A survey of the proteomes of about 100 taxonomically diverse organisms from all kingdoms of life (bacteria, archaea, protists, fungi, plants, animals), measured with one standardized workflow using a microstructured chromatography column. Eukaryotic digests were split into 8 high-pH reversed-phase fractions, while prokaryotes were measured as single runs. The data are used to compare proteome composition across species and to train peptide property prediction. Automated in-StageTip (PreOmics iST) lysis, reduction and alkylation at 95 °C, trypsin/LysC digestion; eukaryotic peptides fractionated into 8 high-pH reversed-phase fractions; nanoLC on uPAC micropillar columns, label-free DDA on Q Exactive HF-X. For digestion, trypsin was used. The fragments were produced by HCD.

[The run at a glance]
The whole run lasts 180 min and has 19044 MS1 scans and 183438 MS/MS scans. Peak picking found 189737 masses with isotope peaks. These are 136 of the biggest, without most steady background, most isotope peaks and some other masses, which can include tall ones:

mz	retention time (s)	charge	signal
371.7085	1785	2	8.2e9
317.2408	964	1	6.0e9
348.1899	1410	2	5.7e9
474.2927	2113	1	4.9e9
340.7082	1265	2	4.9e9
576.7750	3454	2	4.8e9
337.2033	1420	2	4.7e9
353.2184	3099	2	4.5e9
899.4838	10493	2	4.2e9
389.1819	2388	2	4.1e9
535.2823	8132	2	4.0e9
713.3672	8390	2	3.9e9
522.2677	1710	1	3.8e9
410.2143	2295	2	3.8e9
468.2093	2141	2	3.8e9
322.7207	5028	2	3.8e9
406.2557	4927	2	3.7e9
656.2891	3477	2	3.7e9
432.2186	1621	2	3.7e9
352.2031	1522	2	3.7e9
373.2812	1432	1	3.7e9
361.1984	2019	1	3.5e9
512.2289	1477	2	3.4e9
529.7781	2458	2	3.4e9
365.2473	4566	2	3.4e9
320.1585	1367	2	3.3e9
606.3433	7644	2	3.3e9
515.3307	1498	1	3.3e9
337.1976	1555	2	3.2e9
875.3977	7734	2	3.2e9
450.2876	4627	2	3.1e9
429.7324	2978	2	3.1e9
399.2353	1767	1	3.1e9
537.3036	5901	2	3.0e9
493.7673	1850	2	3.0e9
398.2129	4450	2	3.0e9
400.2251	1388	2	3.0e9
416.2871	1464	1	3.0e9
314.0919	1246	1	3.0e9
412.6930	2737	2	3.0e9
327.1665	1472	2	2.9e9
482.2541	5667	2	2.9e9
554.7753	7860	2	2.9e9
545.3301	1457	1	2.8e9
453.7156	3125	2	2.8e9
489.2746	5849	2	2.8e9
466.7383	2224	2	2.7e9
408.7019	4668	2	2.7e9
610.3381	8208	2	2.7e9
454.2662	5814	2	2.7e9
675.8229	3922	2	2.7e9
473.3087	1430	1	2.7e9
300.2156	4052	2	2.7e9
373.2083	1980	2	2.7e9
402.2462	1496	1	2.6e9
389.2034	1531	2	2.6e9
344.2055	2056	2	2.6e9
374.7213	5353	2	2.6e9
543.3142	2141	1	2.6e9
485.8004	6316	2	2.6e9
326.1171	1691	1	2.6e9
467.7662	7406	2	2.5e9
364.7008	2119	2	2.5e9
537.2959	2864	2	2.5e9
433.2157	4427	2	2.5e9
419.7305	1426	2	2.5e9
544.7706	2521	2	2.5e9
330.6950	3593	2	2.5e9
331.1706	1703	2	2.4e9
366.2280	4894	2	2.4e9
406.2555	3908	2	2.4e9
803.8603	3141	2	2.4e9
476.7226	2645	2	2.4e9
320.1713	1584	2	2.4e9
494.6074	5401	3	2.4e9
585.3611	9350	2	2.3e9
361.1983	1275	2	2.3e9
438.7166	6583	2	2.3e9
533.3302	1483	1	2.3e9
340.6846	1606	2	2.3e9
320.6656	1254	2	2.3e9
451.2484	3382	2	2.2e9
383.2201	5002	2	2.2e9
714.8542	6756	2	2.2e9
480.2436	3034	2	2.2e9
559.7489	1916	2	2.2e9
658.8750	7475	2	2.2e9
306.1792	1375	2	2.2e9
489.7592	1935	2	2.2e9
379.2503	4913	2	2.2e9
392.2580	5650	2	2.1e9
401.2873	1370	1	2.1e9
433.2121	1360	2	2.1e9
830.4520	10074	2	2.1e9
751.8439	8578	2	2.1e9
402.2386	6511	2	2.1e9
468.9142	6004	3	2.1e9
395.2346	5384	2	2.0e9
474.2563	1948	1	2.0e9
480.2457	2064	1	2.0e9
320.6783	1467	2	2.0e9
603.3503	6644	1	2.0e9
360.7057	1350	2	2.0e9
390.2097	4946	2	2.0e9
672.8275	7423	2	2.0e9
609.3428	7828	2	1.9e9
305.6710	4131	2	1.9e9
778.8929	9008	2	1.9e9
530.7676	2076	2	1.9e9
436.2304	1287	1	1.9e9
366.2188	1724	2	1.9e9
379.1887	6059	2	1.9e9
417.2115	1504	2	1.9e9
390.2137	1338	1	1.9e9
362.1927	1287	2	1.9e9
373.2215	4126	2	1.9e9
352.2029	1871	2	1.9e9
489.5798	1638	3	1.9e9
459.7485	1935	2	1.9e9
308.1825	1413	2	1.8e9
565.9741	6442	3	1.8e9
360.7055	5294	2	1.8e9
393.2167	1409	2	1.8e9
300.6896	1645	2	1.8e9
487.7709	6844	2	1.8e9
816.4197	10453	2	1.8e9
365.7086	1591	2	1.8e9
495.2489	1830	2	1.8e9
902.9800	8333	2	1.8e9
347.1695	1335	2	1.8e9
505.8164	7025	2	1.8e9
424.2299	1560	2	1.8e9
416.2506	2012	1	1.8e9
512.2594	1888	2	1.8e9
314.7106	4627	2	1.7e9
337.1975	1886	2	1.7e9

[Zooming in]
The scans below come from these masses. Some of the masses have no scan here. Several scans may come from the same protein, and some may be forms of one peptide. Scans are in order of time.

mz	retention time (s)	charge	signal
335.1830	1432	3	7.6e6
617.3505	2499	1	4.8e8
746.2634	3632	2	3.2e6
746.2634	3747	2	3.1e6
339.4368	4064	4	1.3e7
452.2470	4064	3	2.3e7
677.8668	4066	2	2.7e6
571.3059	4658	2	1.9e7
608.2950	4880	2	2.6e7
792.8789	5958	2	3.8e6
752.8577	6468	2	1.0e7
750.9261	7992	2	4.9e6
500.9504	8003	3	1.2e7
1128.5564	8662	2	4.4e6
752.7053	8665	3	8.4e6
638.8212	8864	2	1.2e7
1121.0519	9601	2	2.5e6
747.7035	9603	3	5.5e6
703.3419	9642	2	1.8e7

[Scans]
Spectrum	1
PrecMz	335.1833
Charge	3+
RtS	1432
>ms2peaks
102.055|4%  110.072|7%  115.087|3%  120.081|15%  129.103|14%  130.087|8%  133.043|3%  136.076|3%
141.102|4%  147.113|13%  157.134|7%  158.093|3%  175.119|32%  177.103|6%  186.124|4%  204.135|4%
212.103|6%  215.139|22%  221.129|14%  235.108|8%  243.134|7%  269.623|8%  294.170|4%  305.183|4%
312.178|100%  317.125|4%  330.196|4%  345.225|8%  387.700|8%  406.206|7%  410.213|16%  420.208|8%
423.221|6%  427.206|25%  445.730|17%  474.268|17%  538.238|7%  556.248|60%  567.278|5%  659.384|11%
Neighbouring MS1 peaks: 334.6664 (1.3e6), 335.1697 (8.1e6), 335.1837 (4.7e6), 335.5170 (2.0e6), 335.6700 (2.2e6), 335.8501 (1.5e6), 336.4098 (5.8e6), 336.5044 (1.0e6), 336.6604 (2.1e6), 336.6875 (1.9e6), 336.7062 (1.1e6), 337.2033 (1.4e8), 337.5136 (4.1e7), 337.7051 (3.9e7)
Peak annotations: 102.06 imm E, 133.04 imm C(cam), 157.13 a2, 158.09 y1-NH3, 175.12 y1, 330.20 y5^2+, 345.23 y3, 410.21 y6^2+, 445.73 y7^2+, 474.27 y4, 659.38 y5
Possible identities:
  LAC[Carbamidomethyl]K[Carbamidomethyl]EAVR - leaning, 75%
From: T-complex protein 1 subunit alpha (TCP1, Q5ZMG9), if the peptide is right

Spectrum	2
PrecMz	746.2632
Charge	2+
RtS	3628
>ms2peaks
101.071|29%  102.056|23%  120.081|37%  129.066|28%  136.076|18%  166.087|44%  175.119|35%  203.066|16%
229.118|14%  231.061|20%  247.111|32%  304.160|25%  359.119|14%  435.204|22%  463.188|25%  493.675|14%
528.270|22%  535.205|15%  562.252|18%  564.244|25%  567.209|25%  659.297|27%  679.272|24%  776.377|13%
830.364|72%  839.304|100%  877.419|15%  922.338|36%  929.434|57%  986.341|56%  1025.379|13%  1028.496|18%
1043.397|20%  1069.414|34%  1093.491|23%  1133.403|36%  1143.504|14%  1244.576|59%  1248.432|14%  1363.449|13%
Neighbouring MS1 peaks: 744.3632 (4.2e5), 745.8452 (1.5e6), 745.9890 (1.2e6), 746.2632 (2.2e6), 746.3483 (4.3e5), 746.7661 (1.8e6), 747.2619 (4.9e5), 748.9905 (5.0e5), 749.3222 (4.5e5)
Peak annotations: 101.07 a2, 102.06 imm E, 120.08 imm F, 129.07 b2, 175.12 y1, 203.07 internal N[Deamidated]D-CO, 231.06 internal N[Deamidated]D, 304.16 y2, 359.12 b4, 435.20 y3, 493.68 y7^2+, 535.21 y8-CH4SO^2+, 564.24 y4, 567.21 y8^2+, 679.27 y5, 839.30 y6, 922.34 y7-CH4SO, 986.34 y7, 1069.41 y8-CH4SO, 1133.40 y8, 1248.43 y9, 1363.45 y10
Possible identities:
  GAN[Deamidated]DFM[Oxidation]C[Carbamidomethyl]DEMER - confident, 99%
From: T-complex protein 1 subunit alpha (TCP1, Q5ZMG9)

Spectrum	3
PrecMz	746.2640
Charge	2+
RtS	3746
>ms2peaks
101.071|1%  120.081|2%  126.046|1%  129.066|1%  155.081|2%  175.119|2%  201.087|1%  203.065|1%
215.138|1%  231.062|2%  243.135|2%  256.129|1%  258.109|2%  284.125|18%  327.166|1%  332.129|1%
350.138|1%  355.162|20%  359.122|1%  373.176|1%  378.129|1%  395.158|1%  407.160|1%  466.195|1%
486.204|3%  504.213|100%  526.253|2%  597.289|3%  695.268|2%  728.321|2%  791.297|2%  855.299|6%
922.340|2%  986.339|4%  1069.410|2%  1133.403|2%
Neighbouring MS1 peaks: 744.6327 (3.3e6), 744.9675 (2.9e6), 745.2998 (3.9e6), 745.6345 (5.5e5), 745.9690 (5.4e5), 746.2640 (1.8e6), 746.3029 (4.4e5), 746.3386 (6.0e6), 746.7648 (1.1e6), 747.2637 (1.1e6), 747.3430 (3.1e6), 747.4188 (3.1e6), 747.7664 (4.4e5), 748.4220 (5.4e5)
The same precursor as scan 2, but 2 min later. A modification may sit on another residue here, which would move the fragments between the two sites. Shared peaks include scan 2's b2, b4, y1, y7 and y8.
Peak annotations: 101.07 a2, 120.08 imm F, 129.07 b2, 175.12 y1, 359.12 b4, 695.27 y5, 791.30 y6-CH4SO, 855.30 y6, 922.34 y7-CH4SO, 986.34 y7, 1069.41 y8-CH4SO, 1133.40 y8
Possible identities:
  GAN[Deamidated]DFMC[Carbamidomethyl]DEM[Oxidation]ER - fairly confident, 90%
From: T-complex protein 1 subunit alpha (TCP1, Q5ZMG9)

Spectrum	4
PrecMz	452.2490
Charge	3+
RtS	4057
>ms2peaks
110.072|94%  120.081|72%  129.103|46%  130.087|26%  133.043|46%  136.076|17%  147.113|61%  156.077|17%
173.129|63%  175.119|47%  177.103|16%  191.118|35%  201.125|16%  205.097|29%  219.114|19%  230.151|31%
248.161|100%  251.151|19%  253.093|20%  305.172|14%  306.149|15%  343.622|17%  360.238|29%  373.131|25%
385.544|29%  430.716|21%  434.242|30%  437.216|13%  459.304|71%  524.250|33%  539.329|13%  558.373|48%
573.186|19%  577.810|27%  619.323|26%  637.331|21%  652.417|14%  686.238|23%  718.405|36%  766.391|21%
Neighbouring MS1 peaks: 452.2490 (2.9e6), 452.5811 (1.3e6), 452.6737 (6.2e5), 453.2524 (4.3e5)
Peak annotations: 110.07 imm H, 133.04 imm C(cam), 173.13 a2, 175.12 y1, 201.13 b2, 251.15 internal LH, 253.09 internal HD, 360.24 y2, 385.54 y9^3+, 437.22 internal LHDA, 459.30 y3, 524.25 b5, 558.37 y4, 577.81 y9^2+, 619.32 b6-H2O, 637.33 b6, 718.41 y5
Possible identities:
  SLHDALC[Carbamidomethyl]VVK[Carbamidomethyl]R - tentative, 45%
  SIHDALC[Carbamidomethyl]VVK[Carbamidomethyl]R - tentative, 45%
From: T-complex protein 1 subunit alpha (TCP1, Q5ZMG9)

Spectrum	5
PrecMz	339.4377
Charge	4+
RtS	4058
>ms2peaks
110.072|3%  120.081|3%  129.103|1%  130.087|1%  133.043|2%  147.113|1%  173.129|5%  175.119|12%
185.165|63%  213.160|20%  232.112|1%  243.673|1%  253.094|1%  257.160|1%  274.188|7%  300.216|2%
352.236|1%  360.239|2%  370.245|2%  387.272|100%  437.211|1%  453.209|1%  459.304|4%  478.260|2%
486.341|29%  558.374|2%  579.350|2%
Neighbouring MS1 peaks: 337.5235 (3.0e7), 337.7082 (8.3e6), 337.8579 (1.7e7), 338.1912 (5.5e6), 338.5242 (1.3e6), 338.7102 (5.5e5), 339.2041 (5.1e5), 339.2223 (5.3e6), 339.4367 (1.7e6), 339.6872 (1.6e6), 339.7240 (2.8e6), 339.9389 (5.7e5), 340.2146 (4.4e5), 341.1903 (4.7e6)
Peak annotations: 110.07 imm H, 133.04 imm C(cam), 173.13 a2, 175.12 y1, 360.24 y2, 453.21 b4, 459.30 y3, 558.37 y4
Possible identities:
  SLHDALC[Carbamidomethyl]VVK[Carbamidomethyl]R - doubtful, 20%
  SIHDALC[Carbamidomethyl]VVK[Carbamidomethyl]R - doubtful, 20%
From: T-complex protein 1 subunit alpha (TCP1, Q5ZMG9), if the peptide is right

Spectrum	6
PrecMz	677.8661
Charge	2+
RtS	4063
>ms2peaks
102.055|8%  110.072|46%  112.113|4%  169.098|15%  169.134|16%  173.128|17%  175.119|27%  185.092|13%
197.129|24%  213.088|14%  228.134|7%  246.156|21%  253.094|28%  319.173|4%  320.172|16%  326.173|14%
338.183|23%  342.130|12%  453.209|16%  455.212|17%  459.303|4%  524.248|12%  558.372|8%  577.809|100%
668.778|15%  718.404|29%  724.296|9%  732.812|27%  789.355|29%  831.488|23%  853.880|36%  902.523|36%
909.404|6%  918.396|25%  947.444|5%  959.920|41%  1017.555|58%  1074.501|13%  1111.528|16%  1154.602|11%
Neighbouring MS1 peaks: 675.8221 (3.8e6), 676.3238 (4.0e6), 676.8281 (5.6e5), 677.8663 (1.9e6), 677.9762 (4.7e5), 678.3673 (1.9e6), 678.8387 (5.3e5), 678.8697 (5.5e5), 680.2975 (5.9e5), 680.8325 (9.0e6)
Peak annotations: 110.07 imm H, 173.13 a2, 175.12 y1, 253.09 internal HD, 319.17 b6^2+, 320.17 b3-H2O, 338.18 b3, 453.21 b4, 459.30 y3, 524.25 b5, 558.37 y4, 577.81 y9^2+, 718.40 y5, 831.49 y6, 902.52 y7, 1017.56 y8, 1154.60 y9
Possible identities:
  SLHDALC[Carbamidomethyl]VVK[Carbamidomethyl]R - doubtful, 35%
  SIHDALC[Carbamidomethyl]VVK[Carbamidomethyl]R - doubtful, 35%
From: T-complex protein 1 subunit alpha (TCP1, Q5ZMG9), if the peptide is right

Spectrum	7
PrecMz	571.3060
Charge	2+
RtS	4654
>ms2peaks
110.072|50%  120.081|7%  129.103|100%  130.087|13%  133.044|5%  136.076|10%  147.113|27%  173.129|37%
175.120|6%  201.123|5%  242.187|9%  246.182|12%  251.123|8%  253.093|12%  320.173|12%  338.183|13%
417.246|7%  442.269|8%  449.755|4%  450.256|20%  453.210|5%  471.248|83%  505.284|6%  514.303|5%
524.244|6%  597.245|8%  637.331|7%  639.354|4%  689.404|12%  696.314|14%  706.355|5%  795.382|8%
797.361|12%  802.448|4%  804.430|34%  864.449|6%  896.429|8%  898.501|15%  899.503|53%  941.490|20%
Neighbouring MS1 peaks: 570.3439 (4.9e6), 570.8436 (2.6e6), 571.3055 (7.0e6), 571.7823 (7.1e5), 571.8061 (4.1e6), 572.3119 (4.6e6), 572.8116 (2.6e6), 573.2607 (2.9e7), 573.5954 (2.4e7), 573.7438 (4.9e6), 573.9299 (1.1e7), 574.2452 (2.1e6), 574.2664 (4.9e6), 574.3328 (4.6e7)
Peak annotations: 110.07 imm H, 129.10 y1-H2O, 130.09 y1-NH3, 133.04 imm C(cam), 147.11 y1, 173.13 a2, 201.12 b2, 246.18 y2, 253.09 internal HD, 320.17 b3-H2O, 338.18 b3, 453.21 b4, 471.25 y8^2+, 505.28 y4, 524.24 b5, 637.33 b6, 689.40 y6, 797.36 b7, 804.43 y7, 896.43 b8, 941.49 y8
Possible identities:
  SIHDALC[Carbamidomethyl]VVK - tentative, 55%
  SLHDALC[Carbamidomethyl]VVK - tentative, 40%
From: T-complex protein 1 subunit alpha (TCP1, Q5ZMG9)

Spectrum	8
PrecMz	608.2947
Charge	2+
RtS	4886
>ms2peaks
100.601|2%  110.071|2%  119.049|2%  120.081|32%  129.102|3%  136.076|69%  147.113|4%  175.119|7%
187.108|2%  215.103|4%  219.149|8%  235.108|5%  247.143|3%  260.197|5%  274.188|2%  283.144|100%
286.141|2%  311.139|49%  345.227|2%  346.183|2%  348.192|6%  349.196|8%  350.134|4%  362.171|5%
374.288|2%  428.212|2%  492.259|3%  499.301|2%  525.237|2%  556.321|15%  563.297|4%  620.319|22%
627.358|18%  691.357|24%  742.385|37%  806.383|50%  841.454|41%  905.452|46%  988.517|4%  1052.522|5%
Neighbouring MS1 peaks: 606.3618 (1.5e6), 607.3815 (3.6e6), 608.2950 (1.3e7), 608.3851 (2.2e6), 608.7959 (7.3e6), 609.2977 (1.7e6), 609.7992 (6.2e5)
Peak annotations: 120.08 imm F, 136.08 imm Y, 175.12 y1, 187.11 internal VD-CO, 215.10 internal VD, 219.15 internal FV-CO, 247.14 internal FV, 274.19 y2, 283.14 a2, 286.14 internal VDA, 311.14 b2, 345.23 y3, 346.18 y7^2+, 362.17 internal FVD, 492.26 y4, 499.30 y5-CH4SO, 525.24 b4, 556.32 y6-CH4SO, 563.30 y5, 620.32 y6, 627.36 y7-CH4SO, 691.36 y7, 742.39 y8-CH4SO, 806.38 y8, 841.45 y9-CH4SO, 905.45 y9, 988.52 y10-CH4SO, 1052.52 y10
Possible identities:
  YFVDAGAM[Oxidation]AVR - confident, 99%
From: T-complex protein 1 subunit alpha (TCP1, Q5ZMG9)

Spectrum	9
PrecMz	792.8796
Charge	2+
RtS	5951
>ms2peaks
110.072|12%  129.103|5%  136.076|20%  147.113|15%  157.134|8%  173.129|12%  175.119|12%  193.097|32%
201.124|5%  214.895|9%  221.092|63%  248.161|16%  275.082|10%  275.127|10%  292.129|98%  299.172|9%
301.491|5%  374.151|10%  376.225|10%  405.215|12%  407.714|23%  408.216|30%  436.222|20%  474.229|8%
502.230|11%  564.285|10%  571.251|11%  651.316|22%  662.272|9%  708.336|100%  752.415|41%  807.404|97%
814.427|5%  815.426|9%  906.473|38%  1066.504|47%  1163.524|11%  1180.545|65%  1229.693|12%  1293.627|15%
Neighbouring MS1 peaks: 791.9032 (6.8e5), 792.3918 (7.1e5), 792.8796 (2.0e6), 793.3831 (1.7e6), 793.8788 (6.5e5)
Peak annotations: 129.10 y1-H2O, 136.08 imm Y, 147.11 y1, 193.10 a2, 221.09 b2, 248.16 y2, 275.08 internal NC[Carbamidomethyl], 292.13 b3, 299.17 internal ALN, 374.15 internal NC[Carbamidomethyl]V, 405.22 b4, 436.22 y4, 502.23 b5-NH3, 564.29 y5, 651.32 y6, 708.34 y7, 807.40 y8, 906.47 y9, 1066.50 y10, 1163.52 y11-NH3, 1180.55 y11, 1293.63 y12
Possible identities:
  GYALNC[Carbamidomethyl]VVGSQGMTK - confident, 99%
From: T-complex protein 1 subunit alpha (TCP1, Q5ZMG9)

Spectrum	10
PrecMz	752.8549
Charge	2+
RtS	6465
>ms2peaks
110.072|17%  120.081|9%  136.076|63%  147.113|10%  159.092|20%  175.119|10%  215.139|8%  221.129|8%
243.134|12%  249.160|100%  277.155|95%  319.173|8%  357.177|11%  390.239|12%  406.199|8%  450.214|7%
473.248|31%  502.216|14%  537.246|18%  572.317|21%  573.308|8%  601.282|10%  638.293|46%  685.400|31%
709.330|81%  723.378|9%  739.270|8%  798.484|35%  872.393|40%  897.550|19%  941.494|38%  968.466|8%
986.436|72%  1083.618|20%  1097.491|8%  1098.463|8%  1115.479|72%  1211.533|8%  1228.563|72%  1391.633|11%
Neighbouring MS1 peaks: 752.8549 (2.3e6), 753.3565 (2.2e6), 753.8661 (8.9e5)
Peak annotations: 136.08 imm Y, 175.12 y1, 215.14 internal LE-CO, 243.13 internal LE, 249.16 a2, 277.16 b2, 319.17 y3, 357.18 internal LEN, 390.24 b3, 406.20 internal YLE, 450.21 y4, 537.25 y5, 638.29 y6, 709.33 y7, 872.39 y8, 968.47 b8, 986.44 y9, 1098.46 y10-NH3, 1115.48 y10, 1211.53 y11-NH3, 1228.56 y11, 1391.63 y12
Possible identities:
  IYLENYATSMGSR - confident, 99%
From: T-complex protein 1 subunit alpha (TCP1, Q5ZMG9)

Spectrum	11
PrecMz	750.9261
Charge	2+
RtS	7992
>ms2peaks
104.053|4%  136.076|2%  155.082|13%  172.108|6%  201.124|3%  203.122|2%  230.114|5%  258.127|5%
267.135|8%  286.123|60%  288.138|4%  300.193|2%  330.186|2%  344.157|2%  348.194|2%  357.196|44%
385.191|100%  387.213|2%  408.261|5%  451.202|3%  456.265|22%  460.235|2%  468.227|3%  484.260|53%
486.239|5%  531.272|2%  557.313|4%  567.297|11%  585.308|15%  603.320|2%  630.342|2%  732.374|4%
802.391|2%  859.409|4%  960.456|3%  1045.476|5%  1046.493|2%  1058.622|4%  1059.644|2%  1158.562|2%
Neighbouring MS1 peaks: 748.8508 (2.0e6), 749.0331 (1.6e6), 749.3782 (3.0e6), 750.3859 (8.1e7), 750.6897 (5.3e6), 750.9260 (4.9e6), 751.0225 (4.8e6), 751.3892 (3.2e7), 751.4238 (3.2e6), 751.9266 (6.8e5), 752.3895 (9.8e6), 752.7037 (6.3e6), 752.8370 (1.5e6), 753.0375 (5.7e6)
Peak annotations: 230.11 b2, 344.16 b3, 1058.62 y11
Possible identities:
  TQNVTAASAIANIVK - tentative, 60%
From: T-complex protein 1 subunit alpha (TCP1, Q5ZMG9), if the peptide is right

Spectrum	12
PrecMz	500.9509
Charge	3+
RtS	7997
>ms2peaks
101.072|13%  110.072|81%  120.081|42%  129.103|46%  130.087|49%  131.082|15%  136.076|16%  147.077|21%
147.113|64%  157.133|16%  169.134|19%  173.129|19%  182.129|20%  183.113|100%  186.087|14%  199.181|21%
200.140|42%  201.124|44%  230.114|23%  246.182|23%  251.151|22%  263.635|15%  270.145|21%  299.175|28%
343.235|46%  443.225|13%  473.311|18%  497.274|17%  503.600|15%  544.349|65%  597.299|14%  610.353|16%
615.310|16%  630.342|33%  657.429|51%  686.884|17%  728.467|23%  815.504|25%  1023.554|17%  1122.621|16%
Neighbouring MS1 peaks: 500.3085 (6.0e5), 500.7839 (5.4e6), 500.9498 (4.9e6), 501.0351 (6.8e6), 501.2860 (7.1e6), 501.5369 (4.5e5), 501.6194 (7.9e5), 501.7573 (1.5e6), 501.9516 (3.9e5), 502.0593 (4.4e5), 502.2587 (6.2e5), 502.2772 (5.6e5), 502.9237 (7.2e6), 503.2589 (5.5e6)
Peak annotations: 101.07 imm Q, 129.10 y1-H2O, 130.09 y1-NH3, 147.11 y1, 230.11 b2, 246.18 y2, 299.18 internal IAN, 443.23 b4, 473.31 y4, 544.35 y5, 597.30 b6-H2O, 615.31 b6, 657.43 y6, 728.47 y7, 815.50 y8
Possible identities:
  TQNVTAASAIANIVK - confident, 99%
From: T-complex protein 1 subunit alpha (TCP1, Q5ZMG9)

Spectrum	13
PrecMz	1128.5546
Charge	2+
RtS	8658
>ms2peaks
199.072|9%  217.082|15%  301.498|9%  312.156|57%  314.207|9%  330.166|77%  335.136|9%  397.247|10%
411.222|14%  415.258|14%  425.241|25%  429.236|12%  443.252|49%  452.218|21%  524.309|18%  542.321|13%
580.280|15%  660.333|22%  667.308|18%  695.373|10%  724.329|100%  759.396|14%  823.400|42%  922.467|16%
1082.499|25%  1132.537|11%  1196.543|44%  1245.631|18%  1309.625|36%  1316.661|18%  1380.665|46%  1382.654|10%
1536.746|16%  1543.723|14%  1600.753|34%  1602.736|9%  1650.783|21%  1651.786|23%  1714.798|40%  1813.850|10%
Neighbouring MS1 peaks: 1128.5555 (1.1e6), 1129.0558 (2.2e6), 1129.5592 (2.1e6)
Peak annotations: 199.07 b2-H2O, 217.08 b2, 312.16 b3-H2O, 314.21 internal SIL, 330.17 b3, 335.14 internal NGY, 415.26 a4, 425.24 b4-H2O, 443.25 b4, 452.22 y4, 524.31 b5-H2O, 542.32 b5, 580.28 y5, 660.33 y7-CH4SO, 667.31 y6, 695.37 b7-H2O, 724.33 y7, 759.40 y8-CH4SO, 823.40 y8, 922.47 y9, 1082.50 y10, 1132.54 y11-CH4SO, 1196.54 y11, 1245.63 y12-CH4SO, 1309.63 y12, 1316.66 y13-CH4SO, 1380.67 y13, 1536.75 y15-CH4SO, 1543.72 y14, 1600.75 y15, 1650.78 y16-CH4SO, 1651.79 y16-CH4SO iso1, 1714.80 y16, 1813.85 y17
Possible identities:
  ESILVNGYALNC[Carbamidomethyl]VVGSQGM[Oxidation]TK - confident, 99%
From: T-complex protein 1 subunit alpha (TCP1, Q5ZMG9)

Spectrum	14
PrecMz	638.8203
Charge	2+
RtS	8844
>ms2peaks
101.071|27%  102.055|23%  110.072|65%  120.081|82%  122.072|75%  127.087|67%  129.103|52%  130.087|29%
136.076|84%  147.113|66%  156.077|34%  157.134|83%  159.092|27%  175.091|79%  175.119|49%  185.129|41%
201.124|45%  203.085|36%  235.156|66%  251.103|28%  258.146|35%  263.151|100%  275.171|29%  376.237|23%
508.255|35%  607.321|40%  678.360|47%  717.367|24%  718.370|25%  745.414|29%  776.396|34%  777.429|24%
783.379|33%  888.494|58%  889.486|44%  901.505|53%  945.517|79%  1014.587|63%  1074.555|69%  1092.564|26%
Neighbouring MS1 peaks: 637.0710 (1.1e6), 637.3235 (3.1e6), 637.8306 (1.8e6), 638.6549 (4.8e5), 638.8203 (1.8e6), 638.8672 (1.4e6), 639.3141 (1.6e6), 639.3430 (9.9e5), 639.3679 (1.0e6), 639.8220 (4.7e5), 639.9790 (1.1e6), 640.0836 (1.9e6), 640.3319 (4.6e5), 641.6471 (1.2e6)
Peak annotations: 102.06 imm E, 120.08 imm F, 175.09 a2, 175.12 y1, 203.09 b2, 508.26 y4, 607.32 y5, 678.36 y6, 888.49 y8, 945.52 y9, 1074.56 y10
Possible identities:
  AMEGPLAVFGER - confident, 99%
From: T-complex protein 1 subunit alpha (TCP1, Q5ZMG9)

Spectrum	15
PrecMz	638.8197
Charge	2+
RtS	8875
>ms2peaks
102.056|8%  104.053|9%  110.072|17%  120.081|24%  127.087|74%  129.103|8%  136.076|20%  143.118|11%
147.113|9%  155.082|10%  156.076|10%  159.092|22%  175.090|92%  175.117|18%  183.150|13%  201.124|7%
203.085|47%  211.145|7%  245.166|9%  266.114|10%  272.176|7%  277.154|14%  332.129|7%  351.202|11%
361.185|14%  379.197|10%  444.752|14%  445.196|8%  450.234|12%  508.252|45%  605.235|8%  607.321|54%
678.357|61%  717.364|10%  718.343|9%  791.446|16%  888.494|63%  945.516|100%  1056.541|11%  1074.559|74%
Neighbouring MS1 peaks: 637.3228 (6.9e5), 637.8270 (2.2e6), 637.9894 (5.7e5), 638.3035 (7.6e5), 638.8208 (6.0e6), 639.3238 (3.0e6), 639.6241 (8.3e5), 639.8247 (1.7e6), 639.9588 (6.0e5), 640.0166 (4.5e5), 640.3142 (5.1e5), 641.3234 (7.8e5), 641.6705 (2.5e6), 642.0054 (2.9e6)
Same precursor as scan 14. The peaks in common include that scan's b2, y1, y4, y5, y6, y8, y9 and y10.
Peak annotations: 102.06 imm E, 104.05 imm M, 120.08 imm F, 127.09 internal GP-CO, 155.08 internal GP, 175.09 a2, 175.12 y1, 183.15 internal PL-CO, 203.09 b2, 211.15 internal PL, 332.13 b3, 361.19 y3, 444.75 y8^2+, 508.25 y4, 607.32 y5, 678.36 y6, 791.45 y7, 888.49 y8, 945.52 y9, 1056.54 y10-H2O, 1074.56 y10
Possible identities:
  AMEGPLAVFGER - confident, 99%
From: T-complex protein 1 subunit alpha (TCP1, Q5ZMG9)

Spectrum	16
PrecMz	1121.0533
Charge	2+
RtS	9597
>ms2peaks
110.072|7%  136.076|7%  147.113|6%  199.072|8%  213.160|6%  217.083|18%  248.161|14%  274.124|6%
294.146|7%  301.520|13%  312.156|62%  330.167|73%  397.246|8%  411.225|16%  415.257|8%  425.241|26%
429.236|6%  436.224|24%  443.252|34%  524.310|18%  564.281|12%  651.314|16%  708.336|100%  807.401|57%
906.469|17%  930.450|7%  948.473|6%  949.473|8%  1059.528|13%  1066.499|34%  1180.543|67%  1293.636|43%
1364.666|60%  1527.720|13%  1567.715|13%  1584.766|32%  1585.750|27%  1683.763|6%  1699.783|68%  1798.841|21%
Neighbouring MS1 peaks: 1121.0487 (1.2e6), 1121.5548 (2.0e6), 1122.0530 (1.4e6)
Relative to scan 13, the neutral mass is about 15.00 Da lighter. The peaks in common include scan 13's b2, b3 and b4. Shifted by that mass: scan 13's y16 to 1699.78, y17 to 1798.84.
Peak annotations: 136.08 imm Y, 147.11 y1, 199.07 b2-H2O, 213.16 internal LV, 217.08 b2, 248.16 y2, 312.16 b3-H2O, 330.17 b3, 415.26 a4, 425.24 b4-H2O, 436.22 y4, 443.25 b4, 524.31 b5-H2O, 564.28 y5, 651.31 y6, 708.34 y7, 807.40 y8, 906.47 y9, 930.45 b9-H2O, 948.47 b9, 1066.50 y10, 1180.54 y11, 1293.64 y12, 1364.67 y13, 1527.72 y14, 1567.72 y15-NH3, 1584.77 y15, 1699.78 y16, 1798.84 y17
Possible identities:
  ESILVN[Deamidated]GYALNC[Carbamidomethyl]VVGSQGMTK - fairly confident, 95%
From: T-complex protein 1 subunit alpha (TCP1, Q5ZMG9)

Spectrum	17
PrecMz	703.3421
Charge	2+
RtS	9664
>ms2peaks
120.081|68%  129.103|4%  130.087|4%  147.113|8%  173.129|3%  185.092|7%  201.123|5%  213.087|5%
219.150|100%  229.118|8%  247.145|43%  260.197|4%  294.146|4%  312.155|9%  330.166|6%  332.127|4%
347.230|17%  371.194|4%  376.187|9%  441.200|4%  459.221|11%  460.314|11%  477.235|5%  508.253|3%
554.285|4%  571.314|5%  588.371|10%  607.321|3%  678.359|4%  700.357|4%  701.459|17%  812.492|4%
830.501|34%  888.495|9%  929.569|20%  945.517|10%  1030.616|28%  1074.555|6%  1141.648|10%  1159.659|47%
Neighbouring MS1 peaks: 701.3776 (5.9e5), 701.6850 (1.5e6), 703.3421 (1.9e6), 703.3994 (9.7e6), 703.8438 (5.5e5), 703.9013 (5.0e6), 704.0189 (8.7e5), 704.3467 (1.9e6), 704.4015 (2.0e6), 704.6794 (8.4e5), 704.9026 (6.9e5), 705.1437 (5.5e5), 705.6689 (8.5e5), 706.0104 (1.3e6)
Relative to scan 14, the neutral mass is about 129.04 Da heavier. Recurring here: that scan's y4, y5, y6, y8, y9 and y10. Moved by the same mass: that scan's b2 to 332.13 (b3 here).
Peak annotations: 120.08 imm F, 185.09 b2, 332.13 b3, 508.25 y4, 607.32 y5, 678.36 y6, 888.50 y8, 945.52 y9, 1074.56 y10
Possible identities:
  [Acetyl]-AAM[Oxidation]EGPLAVFGER - confident, 99%
From: T-complex protein 1 subunit alpha (TCP1, Q5ZMG9)
Looks chimeric with: FVETVELQISLK, charge 2, m/z 703.40; its peaks: 147.11 y1, 247.15 b2, 260.20 y2, 347.23 y3, 376.19 b3, 460.31 y4, 477.24 b4, 588.37 y5, 701.46 y6, 830.50 y7, 929.57 y8, 1030.62 y9, 1159.66 y10

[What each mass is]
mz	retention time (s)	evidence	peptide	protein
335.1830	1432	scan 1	LAC[Carbamidomethyl]K[Carbamidomethyl]EAVR (uncertain)	TCP1, if the peptide is right
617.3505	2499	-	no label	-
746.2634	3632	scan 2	GAN[Deamidated]DFM[Oxidation]C[Carbamidomethyl]DEMER	TCP1
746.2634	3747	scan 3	GAN[Deamidated]DFMC[Carbamidomethyl]DEM[Oxidation]ER	TCP1
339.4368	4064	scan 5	SLHDALC[Carbamidomethyl]VVK[Carbamidomethyl]R (only a guess)	TCP1, if the peptide is right
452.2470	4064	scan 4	SLHDALC[Carbamidomethyl]VVK[Carbamidomethyl]R (I or L uncertain)	TCP1
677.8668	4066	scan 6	SLHDALC[Carbamidomethyl]VVK[Carbamidomethyl]R (only a guess)	TCP1, if the peptide is right
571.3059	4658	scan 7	SIHDALC[Carbamidomethyl]VVK (I or L uncertain)	TCP1
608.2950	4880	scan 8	YFVDAGAM[Oxidation]AVR	TCP1
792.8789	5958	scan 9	GYALNC[Carbamidomethyl]VVGSQGMTK	TCP1
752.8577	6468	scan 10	IYLENYATSMGSR	TCP1
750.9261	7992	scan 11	TQNVTAASAIANIVK (uncertain)	TCP1, if the peptide is right
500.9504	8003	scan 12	TQNVTAASAIANIVK	TCP1
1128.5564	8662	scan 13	ESILVNGYALNC[Carbamidomethyl]VVGSQGM[Oxidation]TK	TCP1
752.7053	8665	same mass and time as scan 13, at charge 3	ESILVNGYALNC[Carbamidomethyl]VVGSQGM[Oxidation]TK	TCP1
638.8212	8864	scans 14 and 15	AMEGPLAVFGER	TCP1
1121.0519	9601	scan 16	ESILVN[Deamidated]GYALNC[Carbamidomethyl]VVGSQGMTK	TCP1
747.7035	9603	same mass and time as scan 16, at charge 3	ESILVN[Deamidated]GYALNC[Carbamidomethyl]VVGSQGMTK	TCP1
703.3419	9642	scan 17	[Acetyl]-AAM[Oxidation]EGPLAVFGER	TCP1

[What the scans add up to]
- Scans 2, 3, 4, 7, 8, 9, 10, 12, 13, 14, 15, 16 and 17: 10 peptides of T-complex protein 1 subunit alpha (TCP1, Q5ZMG9). These scans cover residues 2-14, 22-36, 210-230, 302-312, 382-404 and 424-436 of its 558 residues. Scans 1, 5, 6 and 11 may belong here too.